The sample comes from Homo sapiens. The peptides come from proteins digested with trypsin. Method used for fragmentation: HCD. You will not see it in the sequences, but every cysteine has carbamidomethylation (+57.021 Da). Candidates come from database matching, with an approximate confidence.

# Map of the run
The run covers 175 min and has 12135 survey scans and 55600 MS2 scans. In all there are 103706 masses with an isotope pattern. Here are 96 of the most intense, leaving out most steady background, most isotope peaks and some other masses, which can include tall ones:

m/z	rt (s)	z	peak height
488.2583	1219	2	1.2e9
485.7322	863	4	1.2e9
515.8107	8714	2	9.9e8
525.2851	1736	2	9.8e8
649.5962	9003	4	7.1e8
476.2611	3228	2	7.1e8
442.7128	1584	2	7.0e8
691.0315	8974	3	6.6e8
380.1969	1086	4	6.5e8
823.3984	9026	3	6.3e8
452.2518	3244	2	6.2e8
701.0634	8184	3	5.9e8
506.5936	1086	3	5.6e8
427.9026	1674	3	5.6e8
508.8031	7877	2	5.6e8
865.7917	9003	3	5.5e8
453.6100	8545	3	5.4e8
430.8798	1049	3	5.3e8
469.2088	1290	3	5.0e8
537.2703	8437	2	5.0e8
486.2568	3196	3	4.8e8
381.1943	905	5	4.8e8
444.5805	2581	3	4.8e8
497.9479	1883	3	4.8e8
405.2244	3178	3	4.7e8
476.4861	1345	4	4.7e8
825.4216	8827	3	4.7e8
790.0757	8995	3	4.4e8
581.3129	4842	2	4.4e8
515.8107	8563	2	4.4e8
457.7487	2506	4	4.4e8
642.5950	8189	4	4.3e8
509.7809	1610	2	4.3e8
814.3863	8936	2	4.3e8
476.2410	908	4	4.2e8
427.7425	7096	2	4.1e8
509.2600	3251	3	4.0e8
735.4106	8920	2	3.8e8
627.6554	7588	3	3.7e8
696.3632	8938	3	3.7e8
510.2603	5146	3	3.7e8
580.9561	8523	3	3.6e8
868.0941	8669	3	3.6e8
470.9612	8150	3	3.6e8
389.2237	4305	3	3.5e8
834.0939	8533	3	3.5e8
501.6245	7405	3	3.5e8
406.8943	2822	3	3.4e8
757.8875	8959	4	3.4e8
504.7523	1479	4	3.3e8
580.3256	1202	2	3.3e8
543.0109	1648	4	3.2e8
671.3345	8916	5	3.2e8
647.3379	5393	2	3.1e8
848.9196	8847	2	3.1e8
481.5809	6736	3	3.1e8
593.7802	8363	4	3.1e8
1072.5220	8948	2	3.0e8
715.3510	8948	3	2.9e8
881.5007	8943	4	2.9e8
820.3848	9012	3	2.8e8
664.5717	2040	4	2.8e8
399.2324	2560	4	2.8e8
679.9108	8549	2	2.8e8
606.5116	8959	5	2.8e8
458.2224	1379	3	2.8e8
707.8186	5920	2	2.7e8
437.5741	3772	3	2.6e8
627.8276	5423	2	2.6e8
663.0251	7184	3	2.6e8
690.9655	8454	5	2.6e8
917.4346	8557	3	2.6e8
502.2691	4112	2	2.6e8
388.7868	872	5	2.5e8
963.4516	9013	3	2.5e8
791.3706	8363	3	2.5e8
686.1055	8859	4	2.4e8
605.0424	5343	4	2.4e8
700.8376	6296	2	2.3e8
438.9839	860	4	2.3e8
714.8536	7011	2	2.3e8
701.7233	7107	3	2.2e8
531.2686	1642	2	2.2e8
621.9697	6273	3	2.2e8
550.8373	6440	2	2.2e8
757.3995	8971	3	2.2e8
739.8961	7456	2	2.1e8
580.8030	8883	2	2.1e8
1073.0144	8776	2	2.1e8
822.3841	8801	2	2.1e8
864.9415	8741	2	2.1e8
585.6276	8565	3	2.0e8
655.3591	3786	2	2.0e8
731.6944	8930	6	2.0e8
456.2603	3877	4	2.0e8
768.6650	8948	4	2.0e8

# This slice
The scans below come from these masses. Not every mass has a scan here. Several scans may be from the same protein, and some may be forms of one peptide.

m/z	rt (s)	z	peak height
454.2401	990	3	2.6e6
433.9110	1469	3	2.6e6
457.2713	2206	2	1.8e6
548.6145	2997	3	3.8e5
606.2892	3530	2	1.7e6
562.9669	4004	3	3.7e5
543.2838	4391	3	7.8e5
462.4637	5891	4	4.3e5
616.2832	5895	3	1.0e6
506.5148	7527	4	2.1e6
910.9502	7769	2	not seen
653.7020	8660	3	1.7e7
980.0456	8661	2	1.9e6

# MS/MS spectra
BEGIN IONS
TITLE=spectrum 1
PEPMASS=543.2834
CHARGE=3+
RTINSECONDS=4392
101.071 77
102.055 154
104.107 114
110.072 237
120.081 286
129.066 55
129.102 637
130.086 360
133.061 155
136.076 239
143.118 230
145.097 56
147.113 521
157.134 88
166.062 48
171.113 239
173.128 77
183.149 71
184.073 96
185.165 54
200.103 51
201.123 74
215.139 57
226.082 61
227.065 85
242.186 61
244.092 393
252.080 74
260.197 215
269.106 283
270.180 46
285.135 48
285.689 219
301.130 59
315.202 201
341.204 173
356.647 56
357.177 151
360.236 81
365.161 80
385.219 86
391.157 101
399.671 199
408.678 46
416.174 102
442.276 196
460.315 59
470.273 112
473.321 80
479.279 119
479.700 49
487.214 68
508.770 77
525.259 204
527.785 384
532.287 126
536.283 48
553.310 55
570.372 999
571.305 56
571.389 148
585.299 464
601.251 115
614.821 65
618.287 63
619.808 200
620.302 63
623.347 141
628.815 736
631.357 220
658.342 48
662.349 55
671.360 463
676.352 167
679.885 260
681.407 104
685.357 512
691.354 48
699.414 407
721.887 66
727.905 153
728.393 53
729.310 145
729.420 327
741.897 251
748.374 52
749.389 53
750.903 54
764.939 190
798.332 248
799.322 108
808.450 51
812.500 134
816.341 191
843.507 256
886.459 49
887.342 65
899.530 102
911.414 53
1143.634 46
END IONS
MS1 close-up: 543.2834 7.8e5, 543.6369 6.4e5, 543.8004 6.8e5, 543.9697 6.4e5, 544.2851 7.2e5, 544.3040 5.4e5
Identified fragments: y1 = 147.113; y3 = 360.236; y4 = 473.321; y5 = 570.372; y5^2 = 285.689; y6 = 699.414; y7 = 812.500; y8 = 899.530; b2 = 269.106; b3 = 416.174; b4 = 487.214; b5 = 601.251; b5^2 = 301.130; b6 = 729.310; b6^2 = 365.161; b7 = 816.341; b7^2 = 408.678; y1-H2O = 129.102; y1-NH3 = 130.086; y6-H2O = 681.407; y6-H2O^2 = 341.204; y12-H2O^2 = 671.360; b6-NH3^2 = 356.647; b7-H2O = 798.332; b7-NH3 = 799.322; b7-H2O^2 = 399.671; b8-H2O = 911.414; imm. Q = 101.071; imm. E = 102.055; imm. H = 110.072; imm. F = 120.081
Suggested sequence: MHFANQSIEPLGRK (very strong, 99%)
Probable co-eluting peptide: DQLVVFHTK (2+, m/z 543.80): b2 = 244.092; b3 = 357.177; y3 = 385.219; y4 = 532.287; y5 = 631.357; y7 = 843.507

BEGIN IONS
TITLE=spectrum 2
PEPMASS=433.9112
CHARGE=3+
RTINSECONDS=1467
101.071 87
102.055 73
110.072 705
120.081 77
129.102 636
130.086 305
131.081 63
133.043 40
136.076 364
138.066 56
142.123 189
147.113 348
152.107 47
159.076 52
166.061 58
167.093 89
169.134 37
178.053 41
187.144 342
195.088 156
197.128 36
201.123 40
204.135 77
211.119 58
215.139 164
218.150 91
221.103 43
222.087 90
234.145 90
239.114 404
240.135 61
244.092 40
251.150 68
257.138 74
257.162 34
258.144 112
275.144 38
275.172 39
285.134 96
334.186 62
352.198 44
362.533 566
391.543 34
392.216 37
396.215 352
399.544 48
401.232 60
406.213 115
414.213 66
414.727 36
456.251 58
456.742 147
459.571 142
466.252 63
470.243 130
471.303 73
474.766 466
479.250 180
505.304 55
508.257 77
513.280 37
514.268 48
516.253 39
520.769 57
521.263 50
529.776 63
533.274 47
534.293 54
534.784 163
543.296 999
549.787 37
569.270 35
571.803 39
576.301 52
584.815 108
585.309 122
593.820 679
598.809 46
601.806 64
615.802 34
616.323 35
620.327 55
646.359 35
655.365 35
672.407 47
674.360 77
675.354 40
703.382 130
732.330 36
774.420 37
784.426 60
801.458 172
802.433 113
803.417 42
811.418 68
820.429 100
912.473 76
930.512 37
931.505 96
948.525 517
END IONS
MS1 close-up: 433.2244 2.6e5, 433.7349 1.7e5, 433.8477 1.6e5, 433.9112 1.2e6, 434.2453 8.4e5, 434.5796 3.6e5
Identified fragments: y1 = 147.113; y2 = 275.172; y6 = 801.458; y6^2 = 401.232; y7 = 948.525; y7^2 = 474.766; y8^2 = 543.296; y8^3 = 362.533; y9^2 = 593.820; y9^3 = 396.215; b2 = 215.139; b3 = 352.198; b8^2 = 513.280; y1-H2O = 129.102; y1-NH3 = 130.086; y2-H2O = 257.162; y2-NH3 = 258.144; y7-H2O = 930.512; y7-NH3 = 931.505; y7-NH3^2 = 466.252; y8-H2O^2 = 534.293; y8-NH3^2 = 534.784; y9-H2O^2 = 584.815; y9-NH3^2 = 585.309; b2-H2O = 197.128; b3-H2O = 334.186; a2 = 187.144; internal TH-CO = 211.119; internal TH-H2O = 221.103; internal TH = 239.114; internal HF-CO = 257.138; internal HF = 285.134; imm. Q = 101.071; imm. E = 102.055; imm. H = 110.072; imm. F = 120.081
Suggested sequence: ITHFERLQQK (very strong, 99%)

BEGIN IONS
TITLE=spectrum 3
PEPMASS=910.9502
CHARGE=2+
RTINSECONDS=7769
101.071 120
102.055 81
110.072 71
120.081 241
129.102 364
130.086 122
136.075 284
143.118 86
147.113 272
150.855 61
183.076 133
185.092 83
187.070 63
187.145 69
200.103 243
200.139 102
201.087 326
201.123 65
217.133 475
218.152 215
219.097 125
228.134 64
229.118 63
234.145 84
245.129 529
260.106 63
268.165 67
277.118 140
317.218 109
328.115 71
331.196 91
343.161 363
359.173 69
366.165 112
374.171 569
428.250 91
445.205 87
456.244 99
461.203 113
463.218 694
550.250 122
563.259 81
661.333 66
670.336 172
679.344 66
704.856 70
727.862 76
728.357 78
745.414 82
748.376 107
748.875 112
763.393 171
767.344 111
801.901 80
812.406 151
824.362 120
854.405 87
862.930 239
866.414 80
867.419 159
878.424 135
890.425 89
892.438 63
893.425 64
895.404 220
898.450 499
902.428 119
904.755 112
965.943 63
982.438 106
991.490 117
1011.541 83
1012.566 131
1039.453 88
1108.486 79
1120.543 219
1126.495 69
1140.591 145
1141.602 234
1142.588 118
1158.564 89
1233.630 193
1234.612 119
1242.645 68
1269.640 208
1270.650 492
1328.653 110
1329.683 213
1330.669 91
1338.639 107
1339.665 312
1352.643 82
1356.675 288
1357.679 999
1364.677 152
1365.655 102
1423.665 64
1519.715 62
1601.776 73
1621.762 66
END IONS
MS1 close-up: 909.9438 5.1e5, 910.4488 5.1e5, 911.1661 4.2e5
Identified fragments: y2 = 219.097; y3 = 366.165; y4 = 463.218; y5 = 550.250; y12 = 1364.677; b2 = 200.103; b11 = 1140.591; b12 = 1269.640; b13 = 1356.675; y2-H2O = 201.087; y4-H2O = 445.205; y15-H2O = 1601.776; b2-NH3 = 183.076; internal GPL = 268.165; internal PFE = 374.171; internal ESPF = 461.203; imm. Q = 101.071; imm. E = 102.055; imm. F = 120.081; b11 13C = 1141.602; b12 13C = 1270.650; b13 13C = 1357.679
Suggested sequence: AQTGPLRSSLEESPFEA as its M+2 isotope (very strong, 99%)

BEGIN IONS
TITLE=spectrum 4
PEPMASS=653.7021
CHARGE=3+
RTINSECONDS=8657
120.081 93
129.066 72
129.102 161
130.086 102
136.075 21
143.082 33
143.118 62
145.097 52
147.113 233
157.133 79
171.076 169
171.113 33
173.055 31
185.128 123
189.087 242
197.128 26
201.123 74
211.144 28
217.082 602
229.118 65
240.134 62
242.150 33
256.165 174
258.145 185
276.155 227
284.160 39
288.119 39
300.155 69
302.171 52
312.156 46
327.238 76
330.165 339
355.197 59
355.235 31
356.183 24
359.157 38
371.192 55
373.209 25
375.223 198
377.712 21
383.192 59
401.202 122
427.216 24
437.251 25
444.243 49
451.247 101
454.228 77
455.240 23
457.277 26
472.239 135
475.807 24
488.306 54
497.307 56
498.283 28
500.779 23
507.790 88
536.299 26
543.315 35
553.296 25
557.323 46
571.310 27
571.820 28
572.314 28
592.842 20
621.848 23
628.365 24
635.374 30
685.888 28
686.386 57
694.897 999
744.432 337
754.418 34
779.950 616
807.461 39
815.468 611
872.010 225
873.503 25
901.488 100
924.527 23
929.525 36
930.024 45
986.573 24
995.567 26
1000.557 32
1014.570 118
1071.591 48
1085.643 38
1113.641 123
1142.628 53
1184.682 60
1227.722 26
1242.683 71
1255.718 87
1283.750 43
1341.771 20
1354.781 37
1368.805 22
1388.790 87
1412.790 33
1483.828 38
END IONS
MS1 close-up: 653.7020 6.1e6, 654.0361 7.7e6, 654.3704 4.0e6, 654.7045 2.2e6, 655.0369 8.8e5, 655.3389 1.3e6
Identified fragments: y1 = 147.113; y2 = 276.155; y3 = 375.223; y4 = 488.306; y5 = 635.374; y7 = 807.461; y13 = 1388.790; y13^2 = 694.897; y14^2 = 744.432; y15^2 = 779.950; y16^2 = 815.468; y17^2 = 872.010; y18^2 = 929.525; b2 = 217.082; b3 = 330.165; b4 = 401.202; b5 = 472.239; b6 = 571.310; y1-H2O = 129.102; y1-NH3 = 130.086; y2-H2O = 258.145; y13-H2O^2 = 685.888; y13-NH3^2 = 686.386; b3-H2O = 312.156; b4-H2O = 383.192; b5-H2O = 454.228; b6-H2O = 553.296; a2 = 189.087; a3 = 302.171; a4 = 373.209; a5 = 444.243; a6 = 543.315; internal AA = 143.082; internal AV-CO = 143.118; internal LA-CO = 157.133; internal AV = 171.113; internal LA = 185.128; internal VP = 197.128; internal DL-CO = 201.123; internal DL = 229.118; internal AAV = 242.150; internal LAA = 256.165; internal DLA = 300.155; internal VPAS = 355.197; internal LAAV = 355.235; internal DLAA = 371.192; imm. F = 120.081; y18^2 13C = 930.024
Suggested sequence: TDLAAVPASRGITAFIVEK (very strong, 99%)

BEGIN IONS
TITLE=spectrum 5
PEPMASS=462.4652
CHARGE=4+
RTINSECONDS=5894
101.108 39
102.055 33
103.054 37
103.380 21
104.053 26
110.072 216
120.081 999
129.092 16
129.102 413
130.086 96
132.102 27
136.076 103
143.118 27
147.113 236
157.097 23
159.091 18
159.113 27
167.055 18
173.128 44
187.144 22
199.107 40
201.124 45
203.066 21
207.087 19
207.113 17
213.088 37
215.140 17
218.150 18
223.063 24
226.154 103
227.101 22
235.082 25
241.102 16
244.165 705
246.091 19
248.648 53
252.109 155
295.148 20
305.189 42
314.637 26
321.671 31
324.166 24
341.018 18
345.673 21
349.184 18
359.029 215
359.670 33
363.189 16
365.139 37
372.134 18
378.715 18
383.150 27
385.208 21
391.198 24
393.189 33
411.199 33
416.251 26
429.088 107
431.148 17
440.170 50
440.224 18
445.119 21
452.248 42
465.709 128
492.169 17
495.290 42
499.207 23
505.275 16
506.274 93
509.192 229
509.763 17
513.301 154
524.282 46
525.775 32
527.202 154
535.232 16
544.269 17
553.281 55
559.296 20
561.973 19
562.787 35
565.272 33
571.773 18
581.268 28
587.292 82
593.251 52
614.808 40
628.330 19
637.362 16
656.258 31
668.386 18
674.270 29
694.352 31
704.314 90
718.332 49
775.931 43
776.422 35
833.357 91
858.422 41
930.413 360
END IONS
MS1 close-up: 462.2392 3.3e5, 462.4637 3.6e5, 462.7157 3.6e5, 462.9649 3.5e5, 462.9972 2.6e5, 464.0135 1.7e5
Identified fragments: y1 = 147.113; y2 = 244.165; b2 = 252.109; b3 = 383.150; b4 = 440.170; b5 = 527.202; b6 = 674.270; b14^3 = 535.232; y1-H2O = 129.102; y1-NH3 = 130.086; y2-H2O = 226.154; b2-NH3 = 235.082; b3-H2O = 365.139; b5-H2O = 509.192; b6-H2O = 656.258; a5 = 499.207; internal PE-CO = 199.107; internal PD = 213.088; internal PE = 227.101; internal NM = 246.091; internal PEGR = 440.224; internal PEGRF = 587.292; internal PEGRFM = 718.332; imm. K = 101.108; imm. E = 102.055; imm. M = 104.053; imm. H = 110.072; imm. F = 120.081
Suggested sequence: HNMGSFPEGRFMPDPK (very strong, 99%)

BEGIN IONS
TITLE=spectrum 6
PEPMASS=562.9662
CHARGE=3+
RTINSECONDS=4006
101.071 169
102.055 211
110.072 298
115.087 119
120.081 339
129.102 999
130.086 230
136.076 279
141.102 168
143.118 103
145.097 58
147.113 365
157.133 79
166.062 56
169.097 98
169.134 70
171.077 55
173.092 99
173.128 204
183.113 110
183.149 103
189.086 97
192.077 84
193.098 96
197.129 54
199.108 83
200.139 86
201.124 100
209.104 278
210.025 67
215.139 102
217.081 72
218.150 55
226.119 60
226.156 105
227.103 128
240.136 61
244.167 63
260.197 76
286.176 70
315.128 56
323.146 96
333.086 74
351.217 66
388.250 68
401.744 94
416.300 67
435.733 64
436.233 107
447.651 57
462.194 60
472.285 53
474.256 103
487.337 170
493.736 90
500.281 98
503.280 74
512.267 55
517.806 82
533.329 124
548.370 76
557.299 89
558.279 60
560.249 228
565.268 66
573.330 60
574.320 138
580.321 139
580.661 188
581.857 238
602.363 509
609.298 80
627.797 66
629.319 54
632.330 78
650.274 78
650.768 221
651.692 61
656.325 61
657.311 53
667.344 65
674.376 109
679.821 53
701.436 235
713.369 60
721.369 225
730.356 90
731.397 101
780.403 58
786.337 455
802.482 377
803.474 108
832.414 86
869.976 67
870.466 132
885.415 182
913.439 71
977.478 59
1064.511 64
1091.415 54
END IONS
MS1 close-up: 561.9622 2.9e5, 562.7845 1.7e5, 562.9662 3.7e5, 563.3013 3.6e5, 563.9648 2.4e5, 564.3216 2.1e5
Identified fragments: y1 = 147.113; y3 = 416.300; y4 = 487.337; y4^2 = 244.167; y5 = 602.363; y6 = 701.436; y6^2 = 351.217; y7 = 802.482; y7^2 = 401.744; y13^2 = 730.356; b5 = 560.249; b6 = 657.311; b7 = 786.337; b8 = 885.415; b9^2 = 493.736; y1-H2O = 129.102; y1-NH3 = 130.086; y3-NH3^2 = 200.139; y13-H2O^2 = 721.369; b12-NH3^2 = 627.797; precursor-NH3^3 = 557.299; internal CGD = 333.086; imm. E = 102.055
Suggested sequence: KVCGDPEVTVDALRK (very strong, 99%)

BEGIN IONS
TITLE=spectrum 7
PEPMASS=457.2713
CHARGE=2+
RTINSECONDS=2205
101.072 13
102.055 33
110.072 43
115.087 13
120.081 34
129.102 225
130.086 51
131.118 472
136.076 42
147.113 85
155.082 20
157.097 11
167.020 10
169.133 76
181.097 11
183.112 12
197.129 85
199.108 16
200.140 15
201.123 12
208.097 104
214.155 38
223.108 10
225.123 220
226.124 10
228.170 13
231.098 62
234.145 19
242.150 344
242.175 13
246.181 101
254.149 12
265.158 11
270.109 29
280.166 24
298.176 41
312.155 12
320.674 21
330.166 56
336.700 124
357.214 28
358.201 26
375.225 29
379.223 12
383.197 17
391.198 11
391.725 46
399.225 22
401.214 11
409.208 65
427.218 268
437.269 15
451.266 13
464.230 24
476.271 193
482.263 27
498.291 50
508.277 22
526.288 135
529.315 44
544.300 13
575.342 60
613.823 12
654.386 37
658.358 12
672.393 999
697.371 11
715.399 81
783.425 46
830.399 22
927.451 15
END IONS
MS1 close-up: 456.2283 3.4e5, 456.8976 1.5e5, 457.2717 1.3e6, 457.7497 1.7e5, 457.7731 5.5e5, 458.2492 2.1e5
Identified fragments: y1 = 147.113; y2 = 246.181; y3 = 375.225; y4 = 476.271; y5 = 575.342; y6 = 672.393; y6^2 = 336.700; b2 = 242.150; y1-H2O = 129.102; y1-NH3 = 130.086; y2-H2O = 228.170; y3-H2O = 357.214; y3-NH3 = 358.201; y6-H2O = 654.386; y7-NH3 = 783.425; y7-H2O^2 = 391.725; b2-NH3 = 225.123; a2 = 214.155; internal PV-CO = 169.133; internal VT-H2O = 183.112; internal PV = 197.129; internal VT = 201.123; internal TE = 231.098; internal PVT-H2O = 280.166; internal PVT = 298.176; internal VTE-H2O = 312.155; internal VTE = 330.166; internal PVTE = 427.218; internal PVTEV = 526.288; imm. Q = 101.072; imm. E = 102.055
Suggested sequence: LQPVTEVK (very strong, 99%)

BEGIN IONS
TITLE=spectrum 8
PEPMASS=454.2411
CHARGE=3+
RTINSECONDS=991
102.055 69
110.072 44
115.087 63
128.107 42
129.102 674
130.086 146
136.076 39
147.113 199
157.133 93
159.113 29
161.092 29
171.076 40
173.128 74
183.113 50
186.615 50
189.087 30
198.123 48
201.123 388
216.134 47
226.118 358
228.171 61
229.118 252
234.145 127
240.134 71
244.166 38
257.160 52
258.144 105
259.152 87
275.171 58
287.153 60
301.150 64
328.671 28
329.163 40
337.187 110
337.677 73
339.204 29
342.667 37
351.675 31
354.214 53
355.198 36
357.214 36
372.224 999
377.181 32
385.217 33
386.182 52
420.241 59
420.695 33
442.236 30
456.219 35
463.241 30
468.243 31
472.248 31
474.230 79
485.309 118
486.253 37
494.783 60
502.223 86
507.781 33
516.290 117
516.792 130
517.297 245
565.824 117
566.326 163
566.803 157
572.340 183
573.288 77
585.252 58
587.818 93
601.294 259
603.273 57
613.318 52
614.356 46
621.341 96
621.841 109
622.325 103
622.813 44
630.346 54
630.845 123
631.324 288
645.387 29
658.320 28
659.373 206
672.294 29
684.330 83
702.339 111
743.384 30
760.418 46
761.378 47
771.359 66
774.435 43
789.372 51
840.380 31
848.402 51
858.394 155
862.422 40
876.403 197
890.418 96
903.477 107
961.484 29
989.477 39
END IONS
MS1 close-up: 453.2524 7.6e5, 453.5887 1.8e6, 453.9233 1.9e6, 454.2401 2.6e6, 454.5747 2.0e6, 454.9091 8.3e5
Identified fragments: y1 = 147.113; y2 = 275.171; y3 = 372.224; y3^2 = 186.615; y4 = 485.309; y5 = 572.340; y6 = 659.373; y7 = 760.418; y10^2 = 566.803; y11^2 = 631.324; b2 = 229.118; b3 = 385.217; b4 = 472.248; b5 = 601.294; b5^2 = 301.150; b6 = 702.339; b6^2 = 351.675; b7 = 789.372; b8 = 876.403; b9 = 989.477; y1-H2O = 129.102; y1-NH3 = 130.086; y2-H2O = 257.160; y2-NH3 = 258.144; y3-H2O = 354.214; y3-NH3 = 355.198; y7-NH3 = 743.384; y11-H2O^2 = 622.325; y11-NH3^2 = 622.813; b6-H2O = 684.330; b6-H2O^2 = 342.667; b7-H2O = 771.359; b7-H2O^2 = 386.182; b8-H2O = 858.394; a2 = 201.123; a7 = 761.378; internal TS-CO = 161.092; internal TS-H2O = 171.076; internal TS = 189.087; internal PQ-CO = 198.123; internal PQ = 226.118; internal LPQ = 339.204; internal RSET = 474.230; internal ERSE = 502.223; imm. E = 102.055
Suggested sequence: VERSETSSLPQK (very strong, 99%)
Probable co-eluting peptide: VEVKEEKPSVSK (3+, m/z 453.59): y2 = 234.145; y4 = 420.241; y5 = 517.297; y7 = 774.435; y8 = 903.477

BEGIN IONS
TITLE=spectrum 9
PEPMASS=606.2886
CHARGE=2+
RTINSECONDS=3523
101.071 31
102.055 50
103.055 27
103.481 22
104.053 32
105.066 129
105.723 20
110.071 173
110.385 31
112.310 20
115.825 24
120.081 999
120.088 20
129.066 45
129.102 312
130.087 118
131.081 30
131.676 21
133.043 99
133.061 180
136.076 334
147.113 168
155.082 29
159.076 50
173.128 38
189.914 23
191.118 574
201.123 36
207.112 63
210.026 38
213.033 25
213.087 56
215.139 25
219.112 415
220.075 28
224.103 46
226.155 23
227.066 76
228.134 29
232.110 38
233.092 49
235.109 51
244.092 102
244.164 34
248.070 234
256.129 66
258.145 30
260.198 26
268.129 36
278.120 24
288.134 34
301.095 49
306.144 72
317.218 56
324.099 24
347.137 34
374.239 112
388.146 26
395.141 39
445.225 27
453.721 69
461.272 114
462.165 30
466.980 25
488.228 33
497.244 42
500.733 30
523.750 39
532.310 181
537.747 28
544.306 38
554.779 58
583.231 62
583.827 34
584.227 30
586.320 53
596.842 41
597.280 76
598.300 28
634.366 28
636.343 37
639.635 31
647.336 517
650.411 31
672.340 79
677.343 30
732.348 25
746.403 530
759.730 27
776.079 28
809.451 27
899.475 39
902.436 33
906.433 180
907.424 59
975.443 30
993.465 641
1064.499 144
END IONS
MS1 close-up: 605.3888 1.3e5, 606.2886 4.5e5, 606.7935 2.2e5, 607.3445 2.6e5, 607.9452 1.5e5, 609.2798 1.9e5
Identified fragments: y1 = 147.113; y2 = 260.198; y3 = 317.218; y4 = 374.239; y5 = 461.272; y6 = 532.310; y7 = 647.336; y8 = 746.403; y9 = 906.433; y9^2 = 453.721; y10 = 993.465; y11 = 1064.499; b2 = 219.112; b3 = 306.144; y1-H2O = 129.102; y1-NH3 = 130.087; y6-NH3^2 = 258.145; y10-H2O^2 = 488.228; y11-H2O^2 = 523.750; b3-H2O = 288.134; a2 = 191.118; precursor-H2O^2 = 597.280; internal AS-CO = 131.081; internal AS = 159.076; internal SC-CO = 220.075; internal GGL = 228.134; internal SC = 248.070; internal SCV = 347.137; internal SCVD = 462.165; imm. F = 120.081; imm. C(cam) = 133.043
Suggested sequence: FASCVDASGGLK (very strong, 99%)

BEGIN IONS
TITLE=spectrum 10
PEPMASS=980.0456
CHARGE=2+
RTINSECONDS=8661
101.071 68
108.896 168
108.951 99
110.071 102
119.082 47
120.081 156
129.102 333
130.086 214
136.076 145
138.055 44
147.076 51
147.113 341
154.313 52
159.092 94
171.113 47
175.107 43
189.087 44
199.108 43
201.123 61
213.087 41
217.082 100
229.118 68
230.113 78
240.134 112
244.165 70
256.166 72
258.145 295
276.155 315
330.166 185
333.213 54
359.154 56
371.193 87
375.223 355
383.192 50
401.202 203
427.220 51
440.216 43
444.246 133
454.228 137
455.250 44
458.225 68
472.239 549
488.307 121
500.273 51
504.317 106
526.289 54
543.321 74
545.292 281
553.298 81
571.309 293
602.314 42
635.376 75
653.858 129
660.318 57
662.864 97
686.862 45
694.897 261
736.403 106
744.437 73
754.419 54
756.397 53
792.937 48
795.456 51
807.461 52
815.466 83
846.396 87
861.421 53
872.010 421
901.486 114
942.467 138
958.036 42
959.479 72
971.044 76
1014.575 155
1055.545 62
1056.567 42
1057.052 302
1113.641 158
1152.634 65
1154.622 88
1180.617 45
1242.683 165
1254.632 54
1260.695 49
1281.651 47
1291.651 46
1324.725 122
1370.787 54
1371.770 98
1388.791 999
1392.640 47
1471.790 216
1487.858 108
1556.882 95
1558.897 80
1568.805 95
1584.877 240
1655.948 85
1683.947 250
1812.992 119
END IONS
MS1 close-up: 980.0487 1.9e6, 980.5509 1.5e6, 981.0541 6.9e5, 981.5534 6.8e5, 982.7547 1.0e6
Same neutral mass as scan 4, at another charge and at about the same time. Shared peaks include scan 4's y4, y5, y7, y13, y13^2, y14^2, y16^2 and y17^2.
Identified fragments: y1 = 147.113; y2 = 276.155; y3 = 375.223; y4 = 488.307; y5 = 635.376; y7 = 807.461; y13 = 1388.791; y13^2 = 694.897; y14 = 1487.858; y14^2 = 744.437; y15 = 1558.897; y16^2 = 815.466; y17^2 = 872.010; b2 = 217.082; b3 = 330.166; b4 = 401.202; b5 = 472.239; b6 = 571.309; b12 = 1152.634; b14 = 1324.725; b14^2 = 662.864; b15 = 1471.790; b15^2 = 736.403; b16 = 1584.877; b16^2 = 792.937; b17 = 1683.947; b18 = 1812.992; y1-H2O = 129.102; y1-NH3 = 130.086; y2-H2O = 258.145; y13-H2O = 1370.787; y13-NH3 = 1371.770; b4-H2O = 383.192; b5-H2O = 454.228; b6-H2O = 553.298; b14-H2O^2 = 653.858; a2 = 189.087; a5 = 444.246; a16 = 1556.882; a17 = 1655.948; precursor-H2O^2 = 971.044; internal AV = 171.113; internal DL-CO = 201.123; internal DL = 229.118; internal LAA = 256.166; internal DLAA = 371.193; imm. F = 120.081
Suggested sequence: TDLAAVPASRGITAFIVEK (very strong, 99%)

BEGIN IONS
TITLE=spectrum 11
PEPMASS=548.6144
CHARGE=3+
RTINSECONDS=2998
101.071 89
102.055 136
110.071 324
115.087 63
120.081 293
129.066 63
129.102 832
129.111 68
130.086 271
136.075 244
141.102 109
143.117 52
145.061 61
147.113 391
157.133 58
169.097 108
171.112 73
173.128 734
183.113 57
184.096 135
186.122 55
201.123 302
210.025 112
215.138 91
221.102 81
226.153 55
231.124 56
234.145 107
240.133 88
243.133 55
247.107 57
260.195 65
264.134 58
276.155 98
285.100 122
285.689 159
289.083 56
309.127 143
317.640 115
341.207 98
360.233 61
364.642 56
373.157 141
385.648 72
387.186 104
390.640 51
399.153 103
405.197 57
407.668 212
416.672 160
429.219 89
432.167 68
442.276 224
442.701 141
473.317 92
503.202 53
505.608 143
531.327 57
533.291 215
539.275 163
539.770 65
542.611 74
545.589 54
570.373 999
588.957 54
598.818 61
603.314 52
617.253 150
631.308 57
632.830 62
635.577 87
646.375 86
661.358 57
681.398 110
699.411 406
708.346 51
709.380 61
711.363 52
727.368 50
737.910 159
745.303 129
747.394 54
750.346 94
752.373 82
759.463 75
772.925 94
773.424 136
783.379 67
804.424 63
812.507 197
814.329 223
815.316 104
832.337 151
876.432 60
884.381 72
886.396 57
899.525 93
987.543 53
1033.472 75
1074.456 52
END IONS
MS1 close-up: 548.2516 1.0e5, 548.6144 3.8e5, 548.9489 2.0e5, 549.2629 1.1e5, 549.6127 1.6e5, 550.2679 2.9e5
Relative to scan 1, the neutral mass is about 15.99 Da heavier. The peaks in common include scan 1's y1, y3, y4, y5, y5^2, y6, y7 and y8. Shifted by that mass, divided by the ion's charge: that scan's b2 to 285.100, b3 to 432.167, b4 to 503.202, b5 to 617.253, b5^2 to 309.127.
Identified fragments: y1 = 147.113; y3 = 360.233; y4 = 473.317; y5 = 570.373; y5^2 = 285.689; y6 = 699.411; y7 = 812.507; y8 = 899.525; b2 = 285.100; b3 = 432.167; b4 = 503.202; b5 = 617.253; b5^2 = 309.127; b6 = 745.303; b6^2 = 373.157; b7 = 832.337; b7^2 = 416.672; b9 = 1074.456; y1-H2O = 129.102; y1-NH3 = 130.086; y6-H2O = 681.398; y6-H2O^2 = 341.207; b2-CH4SO = 221.102; b6-NH3^2 = 364.642; b7-H2O = 814.329; b7-NH3 = 815.316; b7-H2O^2 = 407.668; precursor-H2O^3 = 542.611; internal LG-CO = 143.117; internal LG = 171.112; internal SI-CO = 173.128; internal SI-H2O = 183.113; internal SI = 201.123; internal IE-CO = 215.138; internal IE = 243.133; imm. Q = 101.071; imm. E = 102.055; imm. H = 110.071; imm. F = 120.081
Suggested sequence: M(ox)HFANQSIEPLGRK (very strong, 99%)

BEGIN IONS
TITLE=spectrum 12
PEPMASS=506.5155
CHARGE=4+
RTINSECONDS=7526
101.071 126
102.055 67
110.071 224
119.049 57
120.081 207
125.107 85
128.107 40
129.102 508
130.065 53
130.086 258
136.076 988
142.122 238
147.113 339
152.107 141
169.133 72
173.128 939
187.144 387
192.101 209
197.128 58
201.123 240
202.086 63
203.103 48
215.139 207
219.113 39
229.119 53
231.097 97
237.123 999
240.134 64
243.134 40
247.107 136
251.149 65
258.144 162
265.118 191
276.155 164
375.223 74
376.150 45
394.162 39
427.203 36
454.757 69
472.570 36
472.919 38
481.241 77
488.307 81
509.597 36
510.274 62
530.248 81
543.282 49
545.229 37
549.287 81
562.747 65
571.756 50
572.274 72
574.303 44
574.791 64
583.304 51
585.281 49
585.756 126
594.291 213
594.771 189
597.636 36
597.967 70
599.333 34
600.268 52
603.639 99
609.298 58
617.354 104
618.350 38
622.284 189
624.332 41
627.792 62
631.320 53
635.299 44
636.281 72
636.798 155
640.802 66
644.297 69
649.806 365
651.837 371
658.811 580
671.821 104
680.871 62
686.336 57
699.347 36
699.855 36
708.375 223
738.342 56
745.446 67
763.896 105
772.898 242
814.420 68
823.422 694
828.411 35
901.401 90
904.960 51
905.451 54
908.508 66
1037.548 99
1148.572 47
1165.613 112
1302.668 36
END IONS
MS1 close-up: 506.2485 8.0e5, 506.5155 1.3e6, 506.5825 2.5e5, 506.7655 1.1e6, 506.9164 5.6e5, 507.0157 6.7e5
Identified fragments: y1 = 147.113; y2 = 276.155; y3 = 375.223; y4 = 488.307; y5 = 617.354; y6 = 745.446; y7 = 908.508; y7^2 = 454.757; y8 = 1037.548; y9 = 1165.613; y9^2 = 583.304; y10 = 1302.668; y10^2 = 651.837; y11^2 = 708.375; y12^2 = 772.898; y13^2 = 823.422; y13^3 = 549.287; y14^2 = 904.960; y14^3 = 603.639; b2 = 215.139; y1-H2O = 129.102; y1-NH3 = 130.086; y2-H2O = 258.144; y5-H2O = 599.333; y8-H2O^2 = 510.274; y9-NH3 = 1148.572; y9-H2O^2 = 574.303; y9-NH3^2 = 574.791; y12-H2O^2 = 763.896; y13-H2O^2 = 814.420; b2-H2O = 197.128; a2 = 187.144; internal VE-CO = 201.123; internal TE-CO = 203.103; internal VE = 229.119; internal TE = 231.097; internal TY-CO = 237.123; internal EI = 243.134; internal TY-H2O = 247.107; internal IH = 251.149; internal TY = 265.118; internal YTE-H2O = 376.150; internal YTE = 394.162; internal TEIH = 481.241; imm. Q = 101.071; imm. E = 102.055; imm. H = 110.071; imm. Y = 136.076
Suggested sequence: LTYTEIHQEYKELVEK (very strong, 99%)

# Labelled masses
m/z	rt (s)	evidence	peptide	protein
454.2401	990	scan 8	VERSETSSLPQK	CFAP36
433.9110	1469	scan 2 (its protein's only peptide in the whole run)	ITHFERLQQK	MDP1 (rests on one peptide)
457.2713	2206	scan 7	LQPVTEVK	RALGAPA1
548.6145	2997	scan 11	M(ox)HFANQSIEPLGRK	CFAP36
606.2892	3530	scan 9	FASCVDASGGLK	RBM12B
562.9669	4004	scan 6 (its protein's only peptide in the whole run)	KVCGDPEVTVDALRK	HECTD3 (rests on one peptide)
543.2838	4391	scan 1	MHFANQSIEPLGRK	CFAP36
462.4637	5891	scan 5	HNMGSFPEGRFMPDPK	RBM12B
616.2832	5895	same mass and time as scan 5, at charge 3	HNMGSFPEGRFMPDPK	RBM12B
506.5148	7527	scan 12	LTYTEIHQEYKELVEK	CFAP36
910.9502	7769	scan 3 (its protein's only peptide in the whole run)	AQTGPLRSSLEESPFEA as its M+2 isotope	MDP1 (rests on one peptide)
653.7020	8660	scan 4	TDLAAVPASRGITAFIVEK	IVD
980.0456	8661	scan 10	TDLAAVPASRGITAFIVEK	IVD

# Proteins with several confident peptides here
- Scans 1, 8, 11 and 12: 3 peptides of Cilia- and flagella-associated protein 36 (CFAP36, Q96G28). These scans cover residues 48-63 and 217-242 of its 342 residues.
- Scans 2 and 3: 2 peptides of Magnesium-dependent phosphatase 1 (MDP1, Q86V88). These scans cover residues 101-110 and 160-176 of its 176 residues.
- Scans 5 and 9: 2 peptides of RNA-binding protein 12B (RBM12B, Q8IXT5). These scans cover residues 201-212 and 901-916 of its 1001 residues.